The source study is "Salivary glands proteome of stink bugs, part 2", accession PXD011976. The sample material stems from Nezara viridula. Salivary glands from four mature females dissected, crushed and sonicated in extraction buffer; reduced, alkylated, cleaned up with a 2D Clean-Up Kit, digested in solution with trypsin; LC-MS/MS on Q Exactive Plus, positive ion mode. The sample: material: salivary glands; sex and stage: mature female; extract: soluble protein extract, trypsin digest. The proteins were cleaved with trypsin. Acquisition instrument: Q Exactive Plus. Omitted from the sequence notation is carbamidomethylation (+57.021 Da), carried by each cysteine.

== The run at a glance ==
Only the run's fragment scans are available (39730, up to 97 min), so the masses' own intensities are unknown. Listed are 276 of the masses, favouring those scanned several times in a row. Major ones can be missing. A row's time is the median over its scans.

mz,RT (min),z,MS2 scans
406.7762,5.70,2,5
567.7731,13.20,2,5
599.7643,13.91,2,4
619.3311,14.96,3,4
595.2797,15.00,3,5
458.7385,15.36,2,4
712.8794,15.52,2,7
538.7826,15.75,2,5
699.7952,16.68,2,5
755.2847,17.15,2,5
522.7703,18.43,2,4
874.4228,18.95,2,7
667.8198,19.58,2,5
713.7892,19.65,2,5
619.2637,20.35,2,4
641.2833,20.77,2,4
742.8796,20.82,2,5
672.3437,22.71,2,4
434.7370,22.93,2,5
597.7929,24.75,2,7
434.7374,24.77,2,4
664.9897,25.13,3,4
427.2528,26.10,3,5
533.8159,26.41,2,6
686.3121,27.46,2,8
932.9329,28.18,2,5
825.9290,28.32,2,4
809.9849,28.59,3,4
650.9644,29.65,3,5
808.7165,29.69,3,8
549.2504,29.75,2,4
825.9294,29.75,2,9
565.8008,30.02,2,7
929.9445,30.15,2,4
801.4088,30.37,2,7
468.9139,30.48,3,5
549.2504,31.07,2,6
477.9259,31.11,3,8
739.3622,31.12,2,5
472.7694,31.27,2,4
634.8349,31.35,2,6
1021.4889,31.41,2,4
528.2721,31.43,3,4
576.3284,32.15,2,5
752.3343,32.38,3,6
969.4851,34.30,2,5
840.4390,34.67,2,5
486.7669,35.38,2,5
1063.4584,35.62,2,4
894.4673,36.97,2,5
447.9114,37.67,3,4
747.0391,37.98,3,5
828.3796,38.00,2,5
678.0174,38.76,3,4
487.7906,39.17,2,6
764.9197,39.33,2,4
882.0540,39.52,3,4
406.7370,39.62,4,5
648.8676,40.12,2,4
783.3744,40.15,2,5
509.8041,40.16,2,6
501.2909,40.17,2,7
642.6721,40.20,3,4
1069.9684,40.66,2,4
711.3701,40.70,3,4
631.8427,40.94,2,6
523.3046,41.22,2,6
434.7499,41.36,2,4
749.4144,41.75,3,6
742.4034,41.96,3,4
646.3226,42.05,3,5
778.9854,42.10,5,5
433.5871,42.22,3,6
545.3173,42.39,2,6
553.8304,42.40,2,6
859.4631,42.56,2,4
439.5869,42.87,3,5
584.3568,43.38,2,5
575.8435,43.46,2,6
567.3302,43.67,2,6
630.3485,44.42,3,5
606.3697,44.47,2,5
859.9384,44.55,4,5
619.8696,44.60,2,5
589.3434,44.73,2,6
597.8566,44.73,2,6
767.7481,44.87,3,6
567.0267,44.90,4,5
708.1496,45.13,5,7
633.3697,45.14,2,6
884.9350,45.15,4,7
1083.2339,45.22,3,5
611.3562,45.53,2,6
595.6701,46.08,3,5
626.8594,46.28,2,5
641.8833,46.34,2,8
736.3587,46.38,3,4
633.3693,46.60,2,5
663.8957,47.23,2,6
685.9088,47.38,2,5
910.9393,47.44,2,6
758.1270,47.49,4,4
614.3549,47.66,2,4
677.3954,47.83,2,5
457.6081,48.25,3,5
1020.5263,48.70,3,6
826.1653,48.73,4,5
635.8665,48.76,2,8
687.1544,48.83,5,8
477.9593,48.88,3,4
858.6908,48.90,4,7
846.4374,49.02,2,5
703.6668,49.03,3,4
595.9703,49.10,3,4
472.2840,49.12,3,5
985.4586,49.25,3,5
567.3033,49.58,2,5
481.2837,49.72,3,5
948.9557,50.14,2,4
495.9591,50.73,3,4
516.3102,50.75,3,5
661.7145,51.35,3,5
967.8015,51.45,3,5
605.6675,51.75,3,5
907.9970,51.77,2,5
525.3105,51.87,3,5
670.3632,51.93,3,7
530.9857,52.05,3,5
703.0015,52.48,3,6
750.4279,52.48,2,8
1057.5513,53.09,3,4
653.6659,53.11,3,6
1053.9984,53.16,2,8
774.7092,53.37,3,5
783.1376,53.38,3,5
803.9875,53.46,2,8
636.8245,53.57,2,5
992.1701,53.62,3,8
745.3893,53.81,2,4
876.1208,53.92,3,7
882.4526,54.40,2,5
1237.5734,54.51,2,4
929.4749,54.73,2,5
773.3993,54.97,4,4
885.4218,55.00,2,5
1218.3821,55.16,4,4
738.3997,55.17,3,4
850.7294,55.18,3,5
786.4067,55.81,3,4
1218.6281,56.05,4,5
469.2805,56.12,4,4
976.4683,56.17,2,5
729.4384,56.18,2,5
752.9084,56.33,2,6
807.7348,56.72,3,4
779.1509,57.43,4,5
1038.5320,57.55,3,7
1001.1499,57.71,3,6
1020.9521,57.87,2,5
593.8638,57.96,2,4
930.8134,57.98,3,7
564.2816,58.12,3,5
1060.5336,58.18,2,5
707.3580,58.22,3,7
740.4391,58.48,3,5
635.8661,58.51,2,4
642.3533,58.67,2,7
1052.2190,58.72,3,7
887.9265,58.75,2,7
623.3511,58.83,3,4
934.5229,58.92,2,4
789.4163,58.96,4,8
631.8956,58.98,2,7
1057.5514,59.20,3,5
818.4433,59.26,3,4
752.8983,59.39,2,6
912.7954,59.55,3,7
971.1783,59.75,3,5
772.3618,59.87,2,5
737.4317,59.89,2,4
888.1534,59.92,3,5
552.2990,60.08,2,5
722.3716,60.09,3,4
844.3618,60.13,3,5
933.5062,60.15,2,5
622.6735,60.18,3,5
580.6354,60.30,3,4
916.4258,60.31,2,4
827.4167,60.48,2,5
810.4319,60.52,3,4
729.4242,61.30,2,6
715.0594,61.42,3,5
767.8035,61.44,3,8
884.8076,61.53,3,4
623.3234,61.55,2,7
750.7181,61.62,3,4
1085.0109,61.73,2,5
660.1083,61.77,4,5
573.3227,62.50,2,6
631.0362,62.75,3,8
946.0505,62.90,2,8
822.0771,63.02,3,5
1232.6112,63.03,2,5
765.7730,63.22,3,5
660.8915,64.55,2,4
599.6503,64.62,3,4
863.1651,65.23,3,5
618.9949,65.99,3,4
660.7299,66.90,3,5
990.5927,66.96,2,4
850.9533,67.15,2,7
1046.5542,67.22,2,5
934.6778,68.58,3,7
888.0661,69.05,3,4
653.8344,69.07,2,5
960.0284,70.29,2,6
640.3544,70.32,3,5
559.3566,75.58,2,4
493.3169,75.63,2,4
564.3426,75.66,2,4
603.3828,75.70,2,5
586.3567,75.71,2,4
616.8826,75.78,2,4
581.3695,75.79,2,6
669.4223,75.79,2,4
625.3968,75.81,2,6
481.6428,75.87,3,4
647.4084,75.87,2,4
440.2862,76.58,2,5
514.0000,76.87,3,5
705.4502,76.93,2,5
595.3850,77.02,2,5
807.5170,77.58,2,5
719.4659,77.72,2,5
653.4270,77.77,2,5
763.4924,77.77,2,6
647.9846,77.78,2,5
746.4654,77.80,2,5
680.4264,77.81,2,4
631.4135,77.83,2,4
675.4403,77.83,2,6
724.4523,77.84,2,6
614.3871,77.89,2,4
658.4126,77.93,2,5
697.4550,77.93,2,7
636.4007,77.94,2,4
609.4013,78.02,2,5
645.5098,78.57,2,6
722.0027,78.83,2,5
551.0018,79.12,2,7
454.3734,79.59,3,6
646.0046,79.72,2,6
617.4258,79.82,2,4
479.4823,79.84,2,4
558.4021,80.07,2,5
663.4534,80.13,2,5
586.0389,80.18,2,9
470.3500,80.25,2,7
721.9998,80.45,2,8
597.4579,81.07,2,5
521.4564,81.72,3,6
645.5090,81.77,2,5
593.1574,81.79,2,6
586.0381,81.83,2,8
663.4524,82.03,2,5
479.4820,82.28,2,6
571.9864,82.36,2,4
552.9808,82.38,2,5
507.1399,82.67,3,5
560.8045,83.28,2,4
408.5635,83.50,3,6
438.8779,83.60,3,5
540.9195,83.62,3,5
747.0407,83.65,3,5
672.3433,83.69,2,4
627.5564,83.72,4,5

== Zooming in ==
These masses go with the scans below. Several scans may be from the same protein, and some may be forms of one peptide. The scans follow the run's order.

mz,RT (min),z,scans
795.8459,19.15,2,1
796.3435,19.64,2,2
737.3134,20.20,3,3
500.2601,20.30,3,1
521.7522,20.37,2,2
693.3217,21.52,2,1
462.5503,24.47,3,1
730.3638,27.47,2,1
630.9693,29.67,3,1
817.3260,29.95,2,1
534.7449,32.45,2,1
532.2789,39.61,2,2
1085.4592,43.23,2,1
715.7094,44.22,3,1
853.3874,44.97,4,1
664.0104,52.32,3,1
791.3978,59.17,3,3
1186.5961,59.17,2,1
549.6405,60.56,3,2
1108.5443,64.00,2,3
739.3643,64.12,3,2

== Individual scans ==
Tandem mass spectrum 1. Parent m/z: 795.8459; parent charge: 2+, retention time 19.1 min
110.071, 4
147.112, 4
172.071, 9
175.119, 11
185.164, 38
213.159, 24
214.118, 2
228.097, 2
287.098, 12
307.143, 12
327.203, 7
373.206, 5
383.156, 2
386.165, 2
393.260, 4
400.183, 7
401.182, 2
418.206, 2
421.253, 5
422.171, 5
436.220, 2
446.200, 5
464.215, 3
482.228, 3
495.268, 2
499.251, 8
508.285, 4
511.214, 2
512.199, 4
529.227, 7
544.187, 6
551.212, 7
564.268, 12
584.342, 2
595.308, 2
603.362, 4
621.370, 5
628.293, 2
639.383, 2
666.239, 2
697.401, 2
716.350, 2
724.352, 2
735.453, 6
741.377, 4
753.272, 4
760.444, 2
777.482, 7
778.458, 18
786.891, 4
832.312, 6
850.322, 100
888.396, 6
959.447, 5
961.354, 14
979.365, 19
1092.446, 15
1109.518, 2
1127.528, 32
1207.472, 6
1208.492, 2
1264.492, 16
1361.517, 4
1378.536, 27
Fragment annotation: {"y1 +K": 147.112, "y2 +C": 307.143, "y3 +D": 422.171, "y4 +E": 551.212, "y5 +D": 666.239, "y6 +S": 753.272, "y7 +P": 850.322, "y8 +E": 979.365, "y9 +L": 1092.446, "y10 +D": 1207.472, "y11 +G": 1264.492, "y12 +N": 1378.536, "b2 +IV": 213.159, "b3 +N": 327.203, "b5 +GD": 499.251, "b7 +LE": 741.377, "y7-H2O": 832.312, "y8-H2O": 961.354, "y12-NH3": 1361.517, "b5-NH3": 482.228, "b6-NH3": 595.308, "b7-NH3": 724.352, "a2": 185.164, "int NG": 172.071, "int VN": 214.118, "int NGD": 287.098, "int VNGD": 386.165, "int NGDL": 400.183, "int PSDED": 544.187}
Top hit: IVNGDLEPSDEDCK [90%]
Likely co-fragmented peptide: GTSFAPAAGDGNATPEK/2 at m/z 795.87, with y3 373.206, b5 464.215, y10 959.447, y12 1127.528

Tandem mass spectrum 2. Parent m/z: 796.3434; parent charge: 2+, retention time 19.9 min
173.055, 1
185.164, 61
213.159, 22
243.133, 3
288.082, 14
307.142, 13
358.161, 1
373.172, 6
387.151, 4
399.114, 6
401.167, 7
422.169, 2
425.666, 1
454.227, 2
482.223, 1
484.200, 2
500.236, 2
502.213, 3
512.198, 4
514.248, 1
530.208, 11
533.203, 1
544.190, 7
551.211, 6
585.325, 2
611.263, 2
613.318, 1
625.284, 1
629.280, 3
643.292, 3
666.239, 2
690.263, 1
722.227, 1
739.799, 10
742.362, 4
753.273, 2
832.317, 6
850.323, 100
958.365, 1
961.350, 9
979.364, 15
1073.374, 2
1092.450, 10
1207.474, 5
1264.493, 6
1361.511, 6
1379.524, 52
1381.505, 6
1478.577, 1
Against scan 1, this peptide measures about 0.99 Da heavier. The peaks in common include scan 1's y4, y5, y6, y7, y8, y9, y10 and y11. Shifted by that mass: that scan's b5 to 500.236, b7 to 742.362, y12 to 1379.524.
Fragment annotation: {"y2 +CK": 307.142, "y3 +D": 422.169, "y4 +E": 551.211, "y5 +D": 666.239, "y6 +S": 753.273, "y7 +P": 850.323, "y7²⁺": 425.666, "y8 +E": 979.364, "y9 +L": 1092.450, "y10 +D": 1207.474, "y11 +G": 1264.493, "y12 +N(deam)": 1379.524, "y12²⁺": 690.263, "y13²⁺ +V": 739.799, "b2 +IV": 213.159, "b5 +N(deam)GD": 500.236, "b6 +L": 613.318, "b7 +E": 742.362, "y4-H2O": 533.203, "y7-H2O": 832.317, "y8-H2O": 961.350, "y12-H2O": 1361.511, "b5-H2O": 482.223, "a2": 185.164, "a6": 585.325, "int N(deam)G": 173.055, "int LE": 243.133, "int N(deam)GD": 288.082, "int DLE": 358.161, "int VN(deam)GD": 387.151, "int N(deam)GDL": 401.167, "int PSDED": 544.190}
Top hit: IVN(deam)GDLEPSDEDCK [99%]

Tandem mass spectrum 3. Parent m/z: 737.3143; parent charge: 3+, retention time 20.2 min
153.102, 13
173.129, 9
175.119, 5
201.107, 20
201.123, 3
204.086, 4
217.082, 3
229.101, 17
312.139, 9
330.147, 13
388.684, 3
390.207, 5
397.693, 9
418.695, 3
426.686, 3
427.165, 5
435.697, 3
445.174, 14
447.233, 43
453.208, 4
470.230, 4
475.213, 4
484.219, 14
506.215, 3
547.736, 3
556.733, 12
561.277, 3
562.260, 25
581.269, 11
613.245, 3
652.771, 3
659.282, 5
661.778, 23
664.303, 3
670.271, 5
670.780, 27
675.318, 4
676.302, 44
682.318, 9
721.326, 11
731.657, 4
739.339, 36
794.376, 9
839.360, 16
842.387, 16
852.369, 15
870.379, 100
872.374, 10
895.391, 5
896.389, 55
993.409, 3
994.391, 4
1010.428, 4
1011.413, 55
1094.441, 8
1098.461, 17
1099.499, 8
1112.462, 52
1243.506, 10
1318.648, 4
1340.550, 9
Fragment annotation: none
Top hit: none found

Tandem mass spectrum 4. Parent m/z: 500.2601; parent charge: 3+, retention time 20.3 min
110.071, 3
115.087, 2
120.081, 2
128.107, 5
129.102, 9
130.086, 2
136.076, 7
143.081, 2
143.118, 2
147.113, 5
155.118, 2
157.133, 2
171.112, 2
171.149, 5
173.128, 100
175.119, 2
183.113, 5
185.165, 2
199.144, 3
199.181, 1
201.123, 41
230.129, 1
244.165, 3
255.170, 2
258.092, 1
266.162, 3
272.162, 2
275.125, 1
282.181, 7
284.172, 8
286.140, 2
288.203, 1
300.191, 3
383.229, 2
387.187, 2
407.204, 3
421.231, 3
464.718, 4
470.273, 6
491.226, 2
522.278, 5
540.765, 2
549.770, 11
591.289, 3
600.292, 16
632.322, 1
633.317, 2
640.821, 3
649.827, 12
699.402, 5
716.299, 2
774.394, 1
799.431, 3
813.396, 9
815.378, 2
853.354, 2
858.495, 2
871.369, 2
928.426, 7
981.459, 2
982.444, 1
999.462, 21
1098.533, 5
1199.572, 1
Fragment annotation: {"y1 +K": 147.113, "y2 +H": 284.172, "y3 +H": 421.231, "y4 +T": 522.278, "y6 +YQ": 813.396, "y6²⁺": 407.204, "y7 +D": 928.426, "y7²⁺": 464.718, "y8 +A": 999.462, "y9 +V": 1098.533, "y9²⁺": 549.770, "y10 +T": 1199.572, "y10²⁺": 600.292, "y11²⁺ +V": 649.827, "b2 +SL": 201.123, "b3 +V": 300.191, "y1-H2O": 129.102, "y1-NH3": 130.086, "y2-H2O": 266.162, "y5-H2O": 632.322, "y8-H2O": 981.459, "y8-NH3": 982.444, "y8-H2O²⁺": 491.226, "y9-H2O²⁺": 540.765, "y10-H2O²⁺": 591.289, "y11-H2O²⁺": 640.821, "b2-H2O": 183.113, "b3-H2O": 282.181, "b4-H2O": 383.229, "a2": 173.128, "int VA-CO": 143.118, "int VA": 171.112, "int TVA": 272.162, "int HH": 275.125, "int VAD": 286.140, "int TVAD": 387.187, "immonium H": 110.071, "immonium Y": 136.076}
Top hit: SLVTVADYQTHHK [99%]

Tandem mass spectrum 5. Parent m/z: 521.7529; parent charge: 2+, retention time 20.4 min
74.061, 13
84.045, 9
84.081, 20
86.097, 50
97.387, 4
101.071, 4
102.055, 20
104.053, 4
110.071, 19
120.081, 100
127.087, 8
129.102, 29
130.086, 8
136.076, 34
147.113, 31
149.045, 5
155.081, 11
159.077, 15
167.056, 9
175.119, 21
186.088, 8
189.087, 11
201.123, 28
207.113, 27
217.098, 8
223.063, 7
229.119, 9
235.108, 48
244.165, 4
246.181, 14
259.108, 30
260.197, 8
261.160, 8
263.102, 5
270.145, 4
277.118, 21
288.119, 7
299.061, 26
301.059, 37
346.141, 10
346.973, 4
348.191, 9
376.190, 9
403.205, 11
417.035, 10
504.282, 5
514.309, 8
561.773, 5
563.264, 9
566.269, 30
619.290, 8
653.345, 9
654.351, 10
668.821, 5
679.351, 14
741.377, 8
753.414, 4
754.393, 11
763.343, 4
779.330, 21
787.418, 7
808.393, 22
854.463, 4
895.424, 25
Fragment annotation: {"y1 +R": 175.119, "y3 +NN": 403.205, "y4 +Y": 566.269, "y5 +L": 679.351, "y6 +E": 808.393, "y7 +S": 895.424, "b2 +FS": 235.108, "b2-H2O": 217.098, "b3-H2O": 346.141, "a2": 207.113, "immonium E-H2O": 84.045, "immonium L/I": 86.097, "immonium E": 102.055, "immonium F": 120.081, "immonium Y": 136.076}
Top hit: FSELYNNR [99%]

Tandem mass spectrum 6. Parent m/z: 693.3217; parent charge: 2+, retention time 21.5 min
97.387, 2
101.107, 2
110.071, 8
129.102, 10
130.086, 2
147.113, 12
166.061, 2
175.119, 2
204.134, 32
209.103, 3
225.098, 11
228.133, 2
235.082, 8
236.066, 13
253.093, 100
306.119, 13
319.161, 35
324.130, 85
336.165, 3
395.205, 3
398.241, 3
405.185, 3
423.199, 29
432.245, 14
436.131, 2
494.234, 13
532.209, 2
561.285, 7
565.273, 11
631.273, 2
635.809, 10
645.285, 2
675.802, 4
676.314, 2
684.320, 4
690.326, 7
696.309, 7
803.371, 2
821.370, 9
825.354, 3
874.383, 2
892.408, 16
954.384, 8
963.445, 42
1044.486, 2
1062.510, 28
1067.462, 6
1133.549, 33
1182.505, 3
Fragment annotation: {"y1 +K": 147.113, "y2 +G": 204.134, "y3 +N(deam)": 319.161, "y4 +L": 432.245, "y5 +E": 561.285, "y6 +E": 690.326, "y7 +M": 821.370, "y8 +A": 892.408, "y9 +A": 963.445, "y10 +V": 1062.510, "y11 +A": 1133.549, "y12²⁺ +H": 635.809, "b2 +DH": 253.093, "b3 +A": 324.130, "b4 +V": 423.199, "b5 +A": 494.234, "b6 +A": 565.273, "b7 +M": 696.309, "b8 +E": 825.354, "b11 +ELN(deam)": 1182.505, "y1-H2O": 129.102, "y1-NH3": 130.086, "b2-H2O": 235.082, "b3-H2O": 306.119, "b4-H2O": 405.185, "a2": 225.098, "a4": 395.205, "parent-H2O²⁺": 684.320, "int HA": 209.103, "immonium K": 101.107, "immonium H": 110.071}
Top hit: DHAVAAMEELN(deam)GK [99%]

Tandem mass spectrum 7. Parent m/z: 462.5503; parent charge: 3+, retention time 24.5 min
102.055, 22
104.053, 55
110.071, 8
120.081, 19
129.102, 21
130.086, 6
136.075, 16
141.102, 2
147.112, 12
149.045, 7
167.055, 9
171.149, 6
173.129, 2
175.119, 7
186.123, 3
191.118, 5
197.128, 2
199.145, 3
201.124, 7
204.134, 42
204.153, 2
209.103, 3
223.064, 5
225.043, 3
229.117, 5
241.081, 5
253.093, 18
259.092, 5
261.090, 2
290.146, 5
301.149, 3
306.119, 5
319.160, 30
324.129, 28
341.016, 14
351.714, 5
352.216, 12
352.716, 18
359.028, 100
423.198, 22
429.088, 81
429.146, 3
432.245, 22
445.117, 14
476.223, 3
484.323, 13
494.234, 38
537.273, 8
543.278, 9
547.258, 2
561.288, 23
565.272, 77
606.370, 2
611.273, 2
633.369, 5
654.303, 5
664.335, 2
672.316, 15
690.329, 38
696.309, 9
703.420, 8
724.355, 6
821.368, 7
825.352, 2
The same neutral mass as scan 6, at another charge, but 3 min later. Shared peaks include that scan's b8, y1, y2, y3, y4, y5, y6 and y7.
Fragment annotation: {"y1 +K": 147.112, "y2 +G": 204.134, "y3 +N(deam)": 319.160, "y4 +L": 432.245, "y5 +E": 561.288, "y6 +E": 690.329, "y7 +M": 821.368, "b2 +DH": 253.093, "b3 +A": 324.129, "b4 +V": 423.198, "b5 +A": 494.234, "b6 +A": 565.272, "b7 +M": 696.309, "b8 +E": 825.352, "y1-H2O": 129.102, "y1-NH3": 130.086, "y2-H2O": 186.123, "y3-H2O": 301.149, "y5-H2O": 543.278, "y6-H2O": 672.316, "b3-H2O": 306.119, "b5-H2O": 476.223, "b6-H2O": 547.258, "a6": 537.273, "int LN(deam)-CO": 201.124, "int HA": 209.103, "int LN(deam)": 229.117, "int EE-H2O": 241.081, "int EE": 259.092, "int ME": 261.090, "immonium E": 102.055, "immonium M": 104.053, "immonium H": 110.071}
Top hit: DHAVAAMEELN(deam)GK [99%]

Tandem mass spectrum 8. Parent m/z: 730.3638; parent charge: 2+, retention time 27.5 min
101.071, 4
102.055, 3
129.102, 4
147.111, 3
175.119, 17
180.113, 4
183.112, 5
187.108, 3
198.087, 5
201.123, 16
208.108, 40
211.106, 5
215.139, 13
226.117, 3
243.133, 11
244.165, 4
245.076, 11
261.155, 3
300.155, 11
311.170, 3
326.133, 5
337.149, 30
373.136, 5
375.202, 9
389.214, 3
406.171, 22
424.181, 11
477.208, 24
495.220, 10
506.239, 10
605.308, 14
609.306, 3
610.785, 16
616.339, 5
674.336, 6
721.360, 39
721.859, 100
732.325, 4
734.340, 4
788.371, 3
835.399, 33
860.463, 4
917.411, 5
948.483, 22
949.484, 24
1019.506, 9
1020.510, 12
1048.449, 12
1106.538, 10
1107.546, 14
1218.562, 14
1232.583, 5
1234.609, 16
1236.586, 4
Fragment annotation: {"y1 +R": 175.119, "y4 +AME": 506.239, "y5 +V": 605.308, "y6 +E": 734.340, "y7 +T": 835.399, "y8 +I": 948.483, "y9 +A": 1019.506, "y10 +S": 1106.538, "y11 +Q": 1234.609, "b2 +QP": 226.117, "b2-H2O": 208.108, "b3-NH3": 337.149, "b4-NH3": 424.181, "b5-NH3": 495.220, "a1": 101.071, "parent-H2O²⁺": 721.360, "parent-NH3²⁺": 721.859, "int IT": 215.139, "int EVA": 300.155, "immonium E": 102.055, "y8 M+1": 949.484, "y10 M+1": 1107.546}
Top hit: QPQSAITEVAMER [99%]

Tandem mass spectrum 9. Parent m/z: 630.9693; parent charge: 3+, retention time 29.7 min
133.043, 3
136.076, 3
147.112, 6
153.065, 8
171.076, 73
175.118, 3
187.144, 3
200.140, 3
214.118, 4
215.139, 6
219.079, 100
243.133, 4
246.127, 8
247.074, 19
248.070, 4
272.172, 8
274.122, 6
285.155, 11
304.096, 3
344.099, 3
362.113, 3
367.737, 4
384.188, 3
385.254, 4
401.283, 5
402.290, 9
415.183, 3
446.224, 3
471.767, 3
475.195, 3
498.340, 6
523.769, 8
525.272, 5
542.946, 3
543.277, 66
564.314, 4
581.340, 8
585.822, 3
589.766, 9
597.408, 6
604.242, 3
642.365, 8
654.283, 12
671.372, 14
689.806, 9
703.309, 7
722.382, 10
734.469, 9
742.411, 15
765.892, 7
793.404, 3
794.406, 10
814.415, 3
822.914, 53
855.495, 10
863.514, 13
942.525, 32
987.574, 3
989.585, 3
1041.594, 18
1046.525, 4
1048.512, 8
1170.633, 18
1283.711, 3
Fragment annotation: {"y1 +K": 147.112, "y4 +PSD": 446.224, "y5 +P": 543.277, "y6 +K": 671.372, "y7 +A": 742.411, "y8 +L": 855.495, "y9 +S": 942.525, "y9²⁺": 471.767, "y10 +V": 1041.594, "y11 +E": 1170.633, "y11²⁺": 585.822, "y12 +I": 1283.711, "y12²⁺": 642.365, "y13²⁺ +C": 722.382, "y14²⁺ +S": 765.892, "y15²⁺ +G": 794.406, "y16²⁺ +G": 822.914, "b2 +DM": 247.074, "b3 +G": 304.096, "y5-H2O": 525.272, "a2": 219.079, "int AK": 200.140, "int IE-CO": 215.139, "int IE": 243.133, "int CI-CO": 246.127, "int SC": 248.070, "int CI": 274.122, "int GGSC": 362.113, "immonium C(cam)": 133.043}
Top hit: DMGGSCIEVSLAKPPSDK [99%]

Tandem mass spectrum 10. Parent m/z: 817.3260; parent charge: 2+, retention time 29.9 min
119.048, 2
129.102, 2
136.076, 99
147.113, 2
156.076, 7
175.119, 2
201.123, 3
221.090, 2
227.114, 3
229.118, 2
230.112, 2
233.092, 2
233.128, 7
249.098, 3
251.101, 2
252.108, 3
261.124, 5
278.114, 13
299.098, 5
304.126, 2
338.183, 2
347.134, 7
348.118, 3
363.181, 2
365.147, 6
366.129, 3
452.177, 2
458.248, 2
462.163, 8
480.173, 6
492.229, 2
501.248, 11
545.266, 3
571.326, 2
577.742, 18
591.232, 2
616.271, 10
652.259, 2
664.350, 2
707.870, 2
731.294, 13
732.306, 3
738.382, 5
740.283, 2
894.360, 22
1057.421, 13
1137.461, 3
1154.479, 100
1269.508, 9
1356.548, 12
Fragment annotation: {"y1 +R": 175.119, "y2 +Y": 338.183, "y3 +Y": 501.248, "y4 +D": 616.271, "y5 +D": 731.294, "y6 +Y": 894.360, "y7 +Y": 1057.421, "y8 +P": 1154.479, "y8²⁺": 577.742, "y9 +D": 1269.508, "y10 +S": 1356.548, "b3 +GGY": 278.114, "b4 +S": 365.147, "b5 +D": 480.173, "b7 +PY": 740.283, "y8-NH3": 1137.461, "b4-H2O": 347.134, "b5-H2O": 462.163, "a5": 452.177, "int GY": 221.090, "int YS-H2O": 233.092, "int PY-CO": 233.128, "int YS": 251.101, "int PY": 261.124, "int YSD-H2O": 348.118, "int YSD": 366.129, "immonium Y": 136.076}
Top hit: GGYSDPYYDDYYR [99%]

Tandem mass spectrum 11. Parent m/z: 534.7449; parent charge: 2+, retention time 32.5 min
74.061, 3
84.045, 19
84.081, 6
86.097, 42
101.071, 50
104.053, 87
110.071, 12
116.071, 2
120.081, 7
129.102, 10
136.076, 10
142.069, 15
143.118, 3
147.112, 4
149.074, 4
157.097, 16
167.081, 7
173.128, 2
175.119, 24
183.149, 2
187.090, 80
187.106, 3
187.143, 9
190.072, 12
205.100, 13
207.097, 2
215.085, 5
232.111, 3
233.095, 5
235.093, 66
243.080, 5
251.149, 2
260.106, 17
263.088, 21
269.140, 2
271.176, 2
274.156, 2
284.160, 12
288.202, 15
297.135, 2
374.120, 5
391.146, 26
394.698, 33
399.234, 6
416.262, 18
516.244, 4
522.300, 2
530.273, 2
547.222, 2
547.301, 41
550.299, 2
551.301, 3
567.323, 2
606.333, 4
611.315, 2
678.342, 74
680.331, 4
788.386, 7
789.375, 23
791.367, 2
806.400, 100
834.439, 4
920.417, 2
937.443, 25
Fragment annotation: {"y1 +R": 175.119, "y2 +L": 288.202, "y3 +Q": 416.262, "y4 +M": 547.301, "y4²⁺": 274.156, "y5 +M": 678.342, "y6 +Q": 806.400, "y7 +M": 937.443, "b2 +MM": 263.088, "b3 +Q": 391.146, "y2-NH3": 271.176, "y3-NH3": 399.234, "y4-NH3": 530.273, "y6-NH3": 789.375, "y7-NH3": 920.417, "b3-NH3": 374.120, "a2": 235.093, "int MQ-CO": 232.111, "int MQ": 260.106, "immonium Q-NH3": 84.045, "immonium L/I": 86.097, "immonium Q": 101.071, "immonium M": 104.053}
Top hit: MMQMMQLR [99%]

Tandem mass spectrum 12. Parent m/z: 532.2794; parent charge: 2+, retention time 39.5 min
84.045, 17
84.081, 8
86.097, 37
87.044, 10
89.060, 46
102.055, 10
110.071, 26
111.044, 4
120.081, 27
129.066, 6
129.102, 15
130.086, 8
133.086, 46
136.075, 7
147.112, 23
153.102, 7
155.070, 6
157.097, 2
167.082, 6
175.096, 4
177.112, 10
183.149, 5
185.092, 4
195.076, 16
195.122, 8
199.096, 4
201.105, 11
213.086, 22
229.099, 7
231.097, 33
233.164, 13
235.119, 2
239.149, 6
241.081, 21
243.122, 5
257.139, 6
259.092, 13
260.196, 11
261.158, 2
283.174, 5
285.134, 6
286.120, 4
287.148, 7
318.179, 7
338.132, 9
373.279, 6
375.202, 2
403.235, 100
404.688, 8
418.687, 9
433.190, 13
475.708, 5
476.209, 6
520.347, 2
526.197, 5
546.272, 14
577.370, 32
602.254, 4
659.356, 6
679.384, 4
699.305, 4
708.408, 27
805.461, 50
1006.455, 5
Fragment annotation: {"y1 +K": 147.112, "y2 +L": 260.196, "y3 +I": 373.279, "y4 +F": 520.347, "y5 +G": 577.370, "y6 +M": 708.408, "y7 +P": 805.461, "y7²⁺": 403.235, "b2 +EE": 259.092, "y1-H2O": 129.102, "y1-NH3": 130.086, "b2-H2O": 241.081, "b3-H2O": 338.132, "b5-H2O": 526.197, "a1": 102.055, "a2": 231.097, "int PM-CO": 201.105, "int PM": 229.099, "int FI-CO": 233.164, "int FI": 261.158, "int PMG": 286.120, "int GFI": 318.179, "int PMGF": 433.190, "int PMGFI": 546.272, "int PMGFIL": 659.356, "immonium E-H2O": 84.045, "immonium K-NH3": 84.081, "immonium L/I": 86.097, "immonium F": 120.081}
Top hit: EEPMGFILK [99%]

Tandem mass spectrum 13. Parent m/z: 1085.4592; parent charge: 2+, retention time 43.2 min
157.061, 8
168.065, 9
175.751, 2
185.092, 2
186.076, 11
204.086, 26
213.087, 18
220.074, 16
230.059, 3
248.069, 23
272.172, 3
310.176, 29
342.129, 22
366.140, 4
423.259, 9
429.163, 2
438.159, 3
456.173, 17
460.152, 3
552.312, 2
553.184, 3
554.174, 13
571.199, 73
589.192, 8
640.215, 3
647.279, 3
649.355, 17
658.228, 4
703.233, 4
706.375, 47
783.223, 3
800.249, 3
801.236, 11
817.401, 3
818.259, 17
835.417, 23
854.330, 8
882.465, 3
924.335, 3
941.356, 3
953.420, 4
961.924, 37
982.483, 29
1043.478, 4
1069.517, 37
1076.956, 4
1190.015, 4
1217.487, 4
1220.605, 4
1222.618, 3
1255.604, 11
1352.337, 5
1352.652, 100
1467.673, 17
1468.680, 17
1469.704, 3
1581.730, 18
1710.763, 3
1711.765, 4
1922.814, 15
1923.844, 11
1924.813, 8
Fragment annotation: {"y2 +YK": 310.176, "y3 +I": 423.259, "y5 +PE": 649.355, "y6 +G": 706.375, "y7 +E": 835.417, "y8 +F": 982.483, "y9 +S": 1069.517, "y10 +W": 1255.604, "y11 +P": 1352.652, "y12 +D": 1467.673, "y13 +N": 1581.730, "y14 +E": 1710.763, "y16²⁺ +PD": 961.924, "b2 +CS": 248.069, "b4 +PD": 460.152, "b5 +E": 589.192, "b6 +N": 703.233, "b7 +D": 818.259, "y7-H2O": 817.401, "y16-NH3²⁺": 953.420, "b2-H2O": 230.059, "b7-H2O": 800.249, "b7-NH3": 801.236, "a2": 220.074, "int SP": 185.092, "int PD": 213.087, "int PDE": 342.129, "int SPDE": 429.163, "int PDEN": 456.173, "int PDEND": 571.199, "int PWSFE": 647.279, "y12 M+1": 1468.680, "y14 M+1": 1711.765}
Top hit: CSPDENDPWSFEGPEIYK [99%]

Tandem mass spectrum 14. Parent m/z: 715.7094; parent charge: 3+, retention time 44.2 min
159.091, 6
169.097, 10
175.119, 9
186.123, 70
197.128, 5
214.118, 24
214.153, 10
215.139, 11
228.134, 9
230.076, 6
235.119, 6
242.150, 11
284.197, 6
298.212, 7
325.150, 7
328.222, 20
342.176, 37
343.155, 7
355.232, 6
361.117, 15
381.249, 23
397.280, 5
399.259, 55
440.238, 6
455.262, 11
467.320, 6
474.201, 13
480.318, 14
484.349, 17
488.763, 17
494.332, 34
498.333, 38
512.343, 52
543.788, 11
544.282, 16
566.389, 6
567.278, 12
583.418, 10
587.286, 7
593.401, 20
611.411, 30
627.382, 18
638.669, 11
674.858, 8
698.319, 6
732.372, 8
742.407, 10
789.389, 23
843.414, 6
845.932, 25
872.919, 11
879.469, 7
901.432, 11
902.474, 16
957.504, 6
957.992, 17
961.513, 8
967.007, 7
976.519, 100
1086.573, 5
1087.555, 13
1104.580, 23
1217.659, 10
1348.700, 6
Fragment annotation: {"y1 +R": 175.119, "y5": 627.382, "y6 +D": 742.407, "y7 +H": 879.469, "y7²⁺": 440.238, "y8 +P": 976.519, "y8²⁺": 488.763, "y9 +Q": 1104.580, "y10 +I": 1217.659, "y11 +M": 1348.700, "y11²⁺": 674.858, "y12²⁺ +D": 732.372, "y13²⁺ +N": 789.389, "y14²⁺ +L": 845.932, "y15²⁺ +L": 902.474, "b2 +NV": 214.118, "b3 +Q": 342.176, "b4 +L": 455.262, "b15²⁺": 872.919, "y9-H2O": 1086.573, "y9-NH3": 1087.555, "y9-H2O²⁺": 543.788, "y9-NH3²⁺": 544.282, "y16-H2O²⁺": 957.504, "y16-NH3²⁺": 957.992, "b3-NH3": 325.150, "a2": 186.123, "int QL-CO": 214.153, "int VQ": 228.134, "int ND": 230.076, "int PH": 235.119, "int QL": 242.150, "int QLL": 355.232, "int NDM": 361.117, "int LNDM": 474.201}
Top hit: NVQLLNDMIQPHDEPILR [99%]

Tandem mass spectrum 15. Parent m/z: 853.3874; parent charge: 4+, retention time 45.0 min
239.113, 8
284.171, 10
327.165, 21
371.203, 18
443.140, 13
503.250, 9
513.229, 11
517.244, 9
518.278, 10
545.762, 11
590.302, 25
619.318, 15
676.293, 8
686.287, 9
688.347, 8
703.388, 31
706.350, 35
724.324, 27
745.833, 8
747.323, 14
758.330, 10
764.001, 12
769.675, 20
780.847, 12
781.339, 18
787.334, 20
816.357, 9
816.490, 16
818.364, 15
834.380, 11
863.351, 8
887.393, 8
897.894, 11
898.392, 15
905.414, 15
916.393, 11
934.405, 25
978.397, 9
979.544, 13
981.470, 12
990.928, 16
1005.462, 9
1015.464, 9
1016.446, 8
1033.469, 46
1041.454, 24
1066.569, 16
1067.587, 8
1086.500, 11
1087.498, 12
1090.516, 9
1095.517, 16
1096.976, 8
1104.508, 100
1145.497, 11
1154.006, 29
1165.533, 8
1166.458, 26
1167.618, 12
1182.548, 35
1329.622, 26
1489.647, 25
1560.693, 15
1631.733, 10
Fragment annotation: {"y2 +HK": 284.171, "y3 +S": 371.203, "y5 +TF": 619.318, "y6 +S": 706.350, "y8 +QF": 981.470, "y9 +N": 1095.517, "y10 +S": 1182.548, "y12 +CF": 1489.647, "y13 +A": 1560.693, "y13²⁺": 780.847, "y14 +A": 1631.733, "y14²⁺": 816.357, "y15²⁺ +Y": 897.894, "y17²⁺ +GE": 990.928, "y20²⁺ +PQT": 1154.006, "y20³⁺": 769.675, "b6": 686.287, "b7 +T": 787.334, "b8 +F": 934.405, "b9 +V": 1033.469, "b9²⁺": 517.244, "b10 +A": 1104.508, "b12 +PQ": 1329.622, "b19²⁺": 1041.454, "y6-H2O": 688.347, "y10-NH3": 1165.533, "y19-NH3²⁺": 1096.976, "y20-NH3²⁺": 1145.497, "b8-H2O": 916.393, "b9-H2O": 1015.464, "b9-NH3": 1016.446, "b10-H2O": 1086.500, "int PQT": 327.165, "int PQTGE": 513.229, "int PQTGEY": 676.293, "y15²⁺ M+1": 898.392, "b10-H2O M+1": 1087.498}
Top hit: AQFDSHTFVAPQTGEYAACFSNQFSTFSHK [99%]
Likely co-fragmented peptide: THGEGELPDDDPQTSYLISAWAR/3 at m/z 853.40, with b2 239.113, y5 590.302, y6 703.388, b7 724.324, y9 1066.569, b11 1166.458, y10 1167.618

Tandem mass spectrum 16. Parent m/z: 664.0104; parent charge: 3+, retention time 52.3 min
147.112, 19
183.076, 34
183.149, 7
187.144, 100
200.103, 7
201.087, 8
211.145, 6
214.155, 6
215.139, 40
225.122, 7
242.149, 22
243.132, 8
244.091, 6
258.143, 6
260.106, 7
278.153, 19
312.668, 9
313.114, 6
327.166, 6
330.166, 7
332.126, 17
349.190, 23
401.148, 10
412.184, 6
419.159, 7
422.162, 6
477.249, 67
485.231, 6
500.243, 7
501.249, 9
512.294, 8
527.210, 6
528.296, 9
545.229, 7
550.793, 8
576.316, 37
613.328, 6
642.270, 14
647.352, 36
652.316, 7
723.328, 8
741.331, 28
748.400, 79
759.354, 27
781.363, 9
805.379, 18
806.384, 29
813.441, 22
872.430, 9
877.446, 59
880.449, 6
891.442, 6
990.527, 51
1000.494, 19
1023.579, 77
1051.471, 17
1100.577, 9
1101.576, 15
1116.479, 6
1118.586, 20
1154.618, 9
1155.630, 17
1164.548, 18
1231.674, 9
Fragment annotation: none
Top hit: no reliable match

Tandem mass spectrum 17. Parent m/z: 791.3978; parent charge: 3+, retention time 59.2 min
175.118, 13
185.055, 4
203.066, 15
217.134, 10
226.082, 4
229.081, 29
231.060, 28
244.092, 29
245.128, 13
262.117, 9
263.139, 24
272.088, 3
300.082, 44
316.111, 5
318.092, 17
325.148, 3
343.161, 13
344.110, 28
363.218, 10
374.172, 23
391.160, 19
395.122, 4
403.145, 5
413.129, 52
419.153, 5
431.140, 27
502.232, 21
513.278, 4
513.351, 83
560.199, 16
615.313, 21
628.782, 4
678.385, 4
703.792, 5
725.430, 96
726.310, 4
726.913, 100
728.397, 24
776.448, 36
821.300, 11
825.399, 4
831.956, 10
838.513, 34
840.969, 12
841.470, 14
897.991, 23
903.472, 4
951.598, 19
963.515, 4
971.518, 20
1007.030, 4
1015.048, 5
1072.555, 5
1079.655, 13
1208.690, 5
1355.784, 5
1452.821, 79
Fragment annotation: {"y1 +R": 175.118, "y4 +PIK": 513.351, "y6 +PD": 725.430, "y6²⁺": 363.218, "y7 +L": 838.513, "y8 +L": 951.598, "y9 +Q": 1079.655, "y10 +E": 1208.690, "y11²⁺ +F": 678.385, "y12 +P": 1452.821, "y12²⁺": 726.913, "y13²⁺ +V": 776.448, "y14²⁺ +E": 840.969, "y15²⁺ +N": 897.991, "y16²⁺ +F": 971.518, "y17²⁺ +S": 1015.048, "y18²⁺ +D": 1072.555, "b2 +(ac)-AD": 229.081, "b3 +D": 344.110, "b4 +S": 431.140, "b7 +FNE": 821.300, "y14-H2O²⁺": 831.956, "b4-H2O": 413.129, "b5-H2O": 560.199, "a3": 316.111, "a4": 403.145, "int DS-H2O": 185.055, "int DS": 203.066, "int PF-CO": 217.134, "int NE-H2O": 226.082, "int DD": 231.060, "int NE": 244.092, "int PF": 245.128, "int FN": 262.117, "int DDS-H2O": 300.082, "int DDS": 318.092, "int NEV-H2O": 325.148, "int NEV": 343.161, "int PFE": 374.172, "int FNE": 391.160, "int PFEQ": 502.232, "int PFEQL": 615.313, "int PFEQLL": 728.397, "y14²⁺ M+1": 841.470}
Top hit: (ac)-ADDSFNEVPFEQLLPDPIKR [99%]

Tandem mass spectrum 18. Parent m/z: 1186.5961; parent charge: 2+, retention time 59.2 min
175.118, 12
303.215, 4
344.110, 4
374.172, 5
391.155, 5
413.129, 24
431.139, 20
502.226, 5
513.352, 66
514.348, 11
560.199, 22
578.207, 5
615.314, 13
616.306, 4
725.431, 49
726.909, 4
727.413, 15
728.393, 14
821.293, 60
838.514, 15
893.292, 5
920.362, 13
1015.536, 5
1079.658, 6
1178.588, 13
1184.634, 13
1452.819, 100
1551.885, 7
The same neutral mass as scan 17, at another charge and at about the same time. Recurring here: that scan's b7, y1, y4, y6, y7, y9, y12 and y12²⁺.
Fragment annotation: {"y1 +R": 175.118, "y2 +K": 303.215, "y4 +PI": 513.352, "y6 +PD": 725.431, "y7 +L": 838.514, "y9 +QL": 1079.658, "y12 +PFE": 1452.819, "y12²⁺": 726.909, "y13 +V": 1551.885, "b3 +(ac)-ADD": 344.110, "b4 +S": 431.139, "b5 +F": 578.207, "b7 +NE": 821.293, "b8 +V": 920.362, "b4-H2O": 413.129, "b5-H2O": 560.199, "int PFE": 374.172, "int PFEQ": 502.226, "int PFEQL": 615.314, "int PFEQLL": 728.393}
Top hit: (ac)-ADDSFNEVPFEQLLPDPIKR [99%]

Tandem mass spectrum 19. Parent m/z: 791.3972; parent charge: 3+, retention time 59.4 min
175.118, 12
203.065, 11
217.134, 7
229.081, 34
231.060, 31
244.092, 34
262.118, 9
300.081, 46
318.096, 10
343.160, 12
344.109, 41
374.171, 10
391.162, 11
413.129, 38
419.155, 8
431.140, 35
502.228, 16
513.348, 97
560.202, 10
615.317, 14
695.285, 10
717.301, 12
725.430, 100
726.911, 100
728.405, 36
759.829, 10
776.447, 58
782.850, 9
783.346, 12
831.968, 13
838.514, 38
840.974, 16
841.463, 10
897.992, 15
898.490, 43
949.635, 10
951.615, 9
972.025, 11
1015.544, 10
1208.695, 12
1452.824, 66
Same precursor as scan 17 and at about the same time. Recurring here: that scan's y6, y7, y10, y12, y12²⁺, y13²⁺, y14²⁺ and y15²⁺.
Fragment annotation: {"y1 +R": 175.118, "y4 +PIK": 513.348, "y6 +PD": 725.430, "y7 +L": 838.514, "y10 +EQL": 1208.695, "y12 +PF": 1452.824, "y12²⁺": 726.911, "y13²⁺ +V": 776.447, "y14²⁺ +E": 840.974, "y15²⁺ +N": 897.992, "b2 +(ac)-AD": 229.081, "b3 +D": 344.109, "b4 +S": 431.140, "y14-H2O²⁺": 831.968, "b4-H2O": 413.129, "b5-H2O": 560.202, "int DS": 203.065, "int DD": 231.060, "int NE": 244.092, "int FN": 262.118, "int NEV": 343.160, "int PFE": 374.171, "int FNE": 391.162, "int PFEQ": 502.228, "int PFEQL": 615.317}
Top hit: (ac)-ADDSFNEVPFEQLLPDPIKR [99%]

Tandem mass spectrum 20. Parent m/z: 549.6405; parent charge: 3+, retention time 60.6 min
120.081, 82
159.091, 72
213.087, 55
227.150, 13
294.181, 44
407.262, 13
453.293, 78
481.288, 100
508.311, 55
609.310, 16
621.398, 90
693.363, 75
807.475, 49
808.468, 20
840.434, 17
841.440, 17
Fragment annotation: {"y2 +FK": 294.181, "y3 +I": 407.262, "y4 +T": 508.311, "y5 +L": 621.398, "y6 +W": 807.475, "b5": 481.288, "b7 +PD": 693.363, "b8 +F": 840.434, "a5": 453.293, "int PD": 213.087, "immonium F": 120.081, "immonium W": 159.091, "b8 M+1": 841.440}
Top hit: GRPGIPDFWLTIFK [99%]

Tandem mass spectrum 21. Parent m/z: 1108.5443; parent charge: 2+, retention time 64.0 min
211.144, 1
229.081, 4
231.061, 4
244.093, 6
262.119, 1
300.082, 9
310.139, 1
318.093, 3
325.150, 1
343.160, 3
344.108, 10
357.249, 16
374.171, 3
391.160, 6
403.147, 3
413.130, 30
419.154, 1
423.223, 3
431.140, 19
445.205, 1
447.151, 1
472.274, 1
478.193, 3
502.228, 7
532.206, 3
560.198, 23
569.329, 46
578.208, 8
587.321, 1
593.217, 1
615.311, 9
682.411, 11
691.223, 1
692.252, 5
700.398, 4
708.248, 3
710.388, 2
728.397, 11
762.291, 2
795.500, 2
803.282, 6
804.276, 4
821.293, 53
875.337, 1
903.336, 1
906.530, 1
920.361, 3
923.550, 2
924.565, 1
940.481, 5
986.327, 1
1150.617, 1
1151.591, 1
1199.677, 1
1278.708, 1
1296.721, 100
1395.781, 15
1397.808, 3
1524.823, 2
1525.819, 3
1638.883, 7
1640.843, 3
Compared with scan 19, this peptide measures about 156.10 Da lighter. The peaks in common include scan 19's b2, b3 and b4. Moved by the same mass: scan 19's y4 to 357.249 (y3 here), y6 to 569.329 (y5 here), y7 to 682.411 (y6 here), y12 to 1296.721 (y11 here).
Fragment annotation: {"y3 +PIK": 357.249, "y4 +D": 472.274, "y5 +P": 569.329, "y6 +L": 682.411, "y7 +L": 795.500, "y8 +Q": 923.550, "y10 +FE": 1199.677, "y11 +P": 1296.721, "y12 +V": 1395.781, "y13 +E": 1524.823, "y14 +N": 1638.883, "b2 +(ac)-AD": 229.081, "b3 +D": 344.108, "b4 +S": 431.140, "b5 +F": 578.208, "b6 +N": 692.252, "b7 +E": 821.293, "b8 +V": 920.361, "y8-NH3": 906.530, "y11-H2O": 1278.708, "b4-H2O": 413.130, "b5-H2O": 560.198, "b7-H2O": 803.282, "b7-NH3": 804.276, "b8-NH3": 903.336, "a4": 403.147, "int LP": 211.144, "int DD": 231.061, "int NE": 244.093, "int FN": 262.119, "int DDS-H2O": 300.082, "int PDP": 310.139, "int DDS": 318.093, "int NEV-H2O": 325.150, "int NEV": 343.160, "int PFE": 374.171, "int FNE": 391.160, "int LPDP": 423.223, "int SFNE": 478.193, "int PFEQ": 502.228, "int PFEQL": 615.311, "int PFEQLL": 728.397}
Top hit: (ac)-ADDSFNEVPFEQLLPDPIK [99%]

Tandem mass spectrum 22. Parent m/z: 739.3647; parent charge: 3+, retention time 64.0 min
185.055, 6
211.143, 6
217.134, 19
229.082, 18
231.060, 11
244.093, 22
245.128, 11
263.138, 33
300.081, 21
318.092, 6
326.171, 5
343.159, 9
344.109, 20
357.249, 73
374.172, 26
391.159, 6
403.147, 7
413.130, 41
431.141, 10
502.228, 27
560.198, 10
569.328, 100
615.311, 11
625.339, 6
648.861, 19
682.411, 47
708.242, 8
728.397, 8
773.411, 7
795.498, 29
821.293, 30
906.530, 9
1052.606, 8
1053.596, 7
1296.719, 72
The same neutral mass as scan 21, at another charge and at about the same time. The peaks in common include scan 21's b3, b4, b7, y3, y5, y6, y7 and y11.
Fragment annotation: {"y3 +PIK": 357.249, "y5 +PD": 569.328, "y6 +L": 682.411, "y7 +L": 795.498, "y9 +EQ": 1052.606, "y11 +PF": 1296.719, "y11²⁺": 648.861, "b2 +(ac)-AD": 229.082, "b3 +D": 344.109, "b4 +S": 431.141, "b7 +FNE": 821.293, "y8-NH3": 906.530, "b4-H2O": 413.130, "b5-H2O": 560.198, "a4": 403.147, "int LP": 211.143, "int PF-CO": 217.134, "int DD": 231.060, "int NE": 244.093, "int PF": 245.128, "int DDS-H2O": 300.081, "int DDS": 318.092, "int EVP": 326.171, "int NEV": 343.159, "int PFE": 374.172, "int FNE": 391.159, "int PFEQ": 502.228, "int PFEQL": 615.311, "int PFEQLL": 728.397}
Top hit: (ac)-ADDSFNEVPFEQLLPDPIK [99%]

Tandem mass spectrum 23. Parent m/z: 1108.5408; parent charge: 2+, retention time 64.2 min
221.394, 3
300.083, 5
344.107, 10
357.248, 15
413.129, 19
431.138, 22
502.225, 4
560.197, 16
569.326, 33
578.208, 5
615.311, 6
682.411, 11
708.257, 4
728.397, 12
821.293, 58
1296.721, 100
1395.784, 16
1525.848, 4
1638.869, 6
The same neutral mass as scan 22, at another charge and at about the same time. The peaks in common include that scan's b3, b4, b7, y3, y5, y6 and y11.
Fragment annotation: {"y3 +PIK": 357.248, "y5 +PD": 569.326, "y6 +L": 682.411, "y11": 1296.721, "y12 +V": 1395.784, "y14 +NE": 1638.869, "b3 +(ac)-ADD": 344.107, "b4 +S": 431.138, "b5 +F": 578.208, "b7 +NE": 821.293, "b4-H2O": 413.129, "b5-H2O": 560.197, "int PFEQ": 502.225, "int PFEQL": 615.311, "int PFEQLL": 728.397}
Top hit: (ac)-ADDSFNEVPFEQLLPDPIK [90%]

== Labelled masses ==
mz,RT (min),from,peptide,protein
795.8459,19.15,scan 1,IVNGDLEPSDEDCK,Nucleosome assembly protein 1-like 4 (A0A9P0EA57)
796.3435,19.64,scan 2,IVN(deam)GDLEPSDEDCK,Nucleosome assembly protein 1-like 4 (A0A9P0EA57)
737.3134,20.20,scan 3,unknown,-
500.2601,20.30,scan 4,SLVTVADYQTHHK,GOLD domain-containing protein (A0A9P0HSJ5)
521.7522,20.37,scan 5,FSELYNNR,Nucleosome assembly protein 1-like 4 (A0A9P0EA57)
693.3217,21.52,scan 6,DHAVAAMEELN(deam)GK,RRM domain-containing protein (A0A9P0HDL2)
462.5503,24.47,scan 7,DHAVAAMEELN(deam)GK,RRM domain-containing protein (A0A9P0HDL2)
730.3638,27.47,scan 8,QPQSAITEVAMER,RRM domain-containing protein (A0A9P0HDL2)
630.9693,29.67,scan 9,DMGGSCIEVSLAKPPSDK,RRM domain-containing protein (A0A9P0HDL2)
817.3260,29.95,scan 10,GGYSDPYYDDYYR,RRM domain-containing protein (A0A9P0HDL2)
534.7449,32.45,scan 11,MMQMMQLR,RRM domain-containing protein (A0A9P0HDL2)
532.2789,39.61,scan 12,EEPMGFILK,Nucleosome assembly protein 1-like 4 (A0A9P0EA57)
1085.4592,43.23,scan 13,CSPDENDPWSFEGPEIYK,Nucleosome assembly protein 1-like 4 (A0A9P0EA57)
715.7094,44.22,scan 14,NVQLLNDMIQPHDEPILR,Nucleosome assembly protein 1-like 4 (A0A9P0EA57)
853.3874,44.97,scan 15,AQFDSHTFVAPQTGEYAACFSNQFSTFSHK,GOLD domain-containing protein (A0A9P0HSJ5)
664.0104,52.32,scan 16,unknown,-
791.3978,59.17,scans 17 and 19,(ac)-ADDSFNEVPFEQLLPDPIKR,Nucleosome assembly protein 1-like 4 (A0A9P0EA57)
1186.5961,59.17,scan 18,(ac)-ADDSFNEVPFEQLLPDPIKR,Nucleosome assembly protein 1-like 4 (A0A9P0EA57)
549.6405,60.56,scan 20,GRPGIPDFWLTIFK,Nucleosome assembly protein 1-like 4 (A0A9P0EA57)
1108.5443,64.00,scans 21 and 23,(ac)-ADDSFNEVPFEQLLPDPIK,Nucleosome assembly protein 1-like 4 (A0A9P0EA57)
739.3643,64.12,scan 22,(ac)-ADDSFNEVPFEQLLPDPIK,Nucleosome assembly protein 1-like 4 (A0A9P0EA57)

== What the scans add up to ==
- Scans 1, 2, 5, 12, 13, 14, 17, 18, 19, 20, 21, 22 and 23: 8 peptides of Nucleosome assembly protein 1-like 4 (NEZAVI_LOCUS3633, A0A9P0EA57). These scans cover residues 2-21, 55-62, 65-78, 111-142, 153-161 and 183-200 of its 377 residues.
- Scans 4 and 15: 2 peptides of GOLD domain-containing protein (NEZAVI_LOCUS15835, A0A9P0HSJ5). These scans cover residues 33-62 and 99-111 of its 166 residues.
- Scans 6, 7, 8, 9, 10 and 11: 5 peptides of RRM domain-containing protein (NEZAVI_LOCUS9636, A0A9P0HDL2). These scans cover residues 387-417, 431-438, 487-499 and 521-533 of its 653 residues.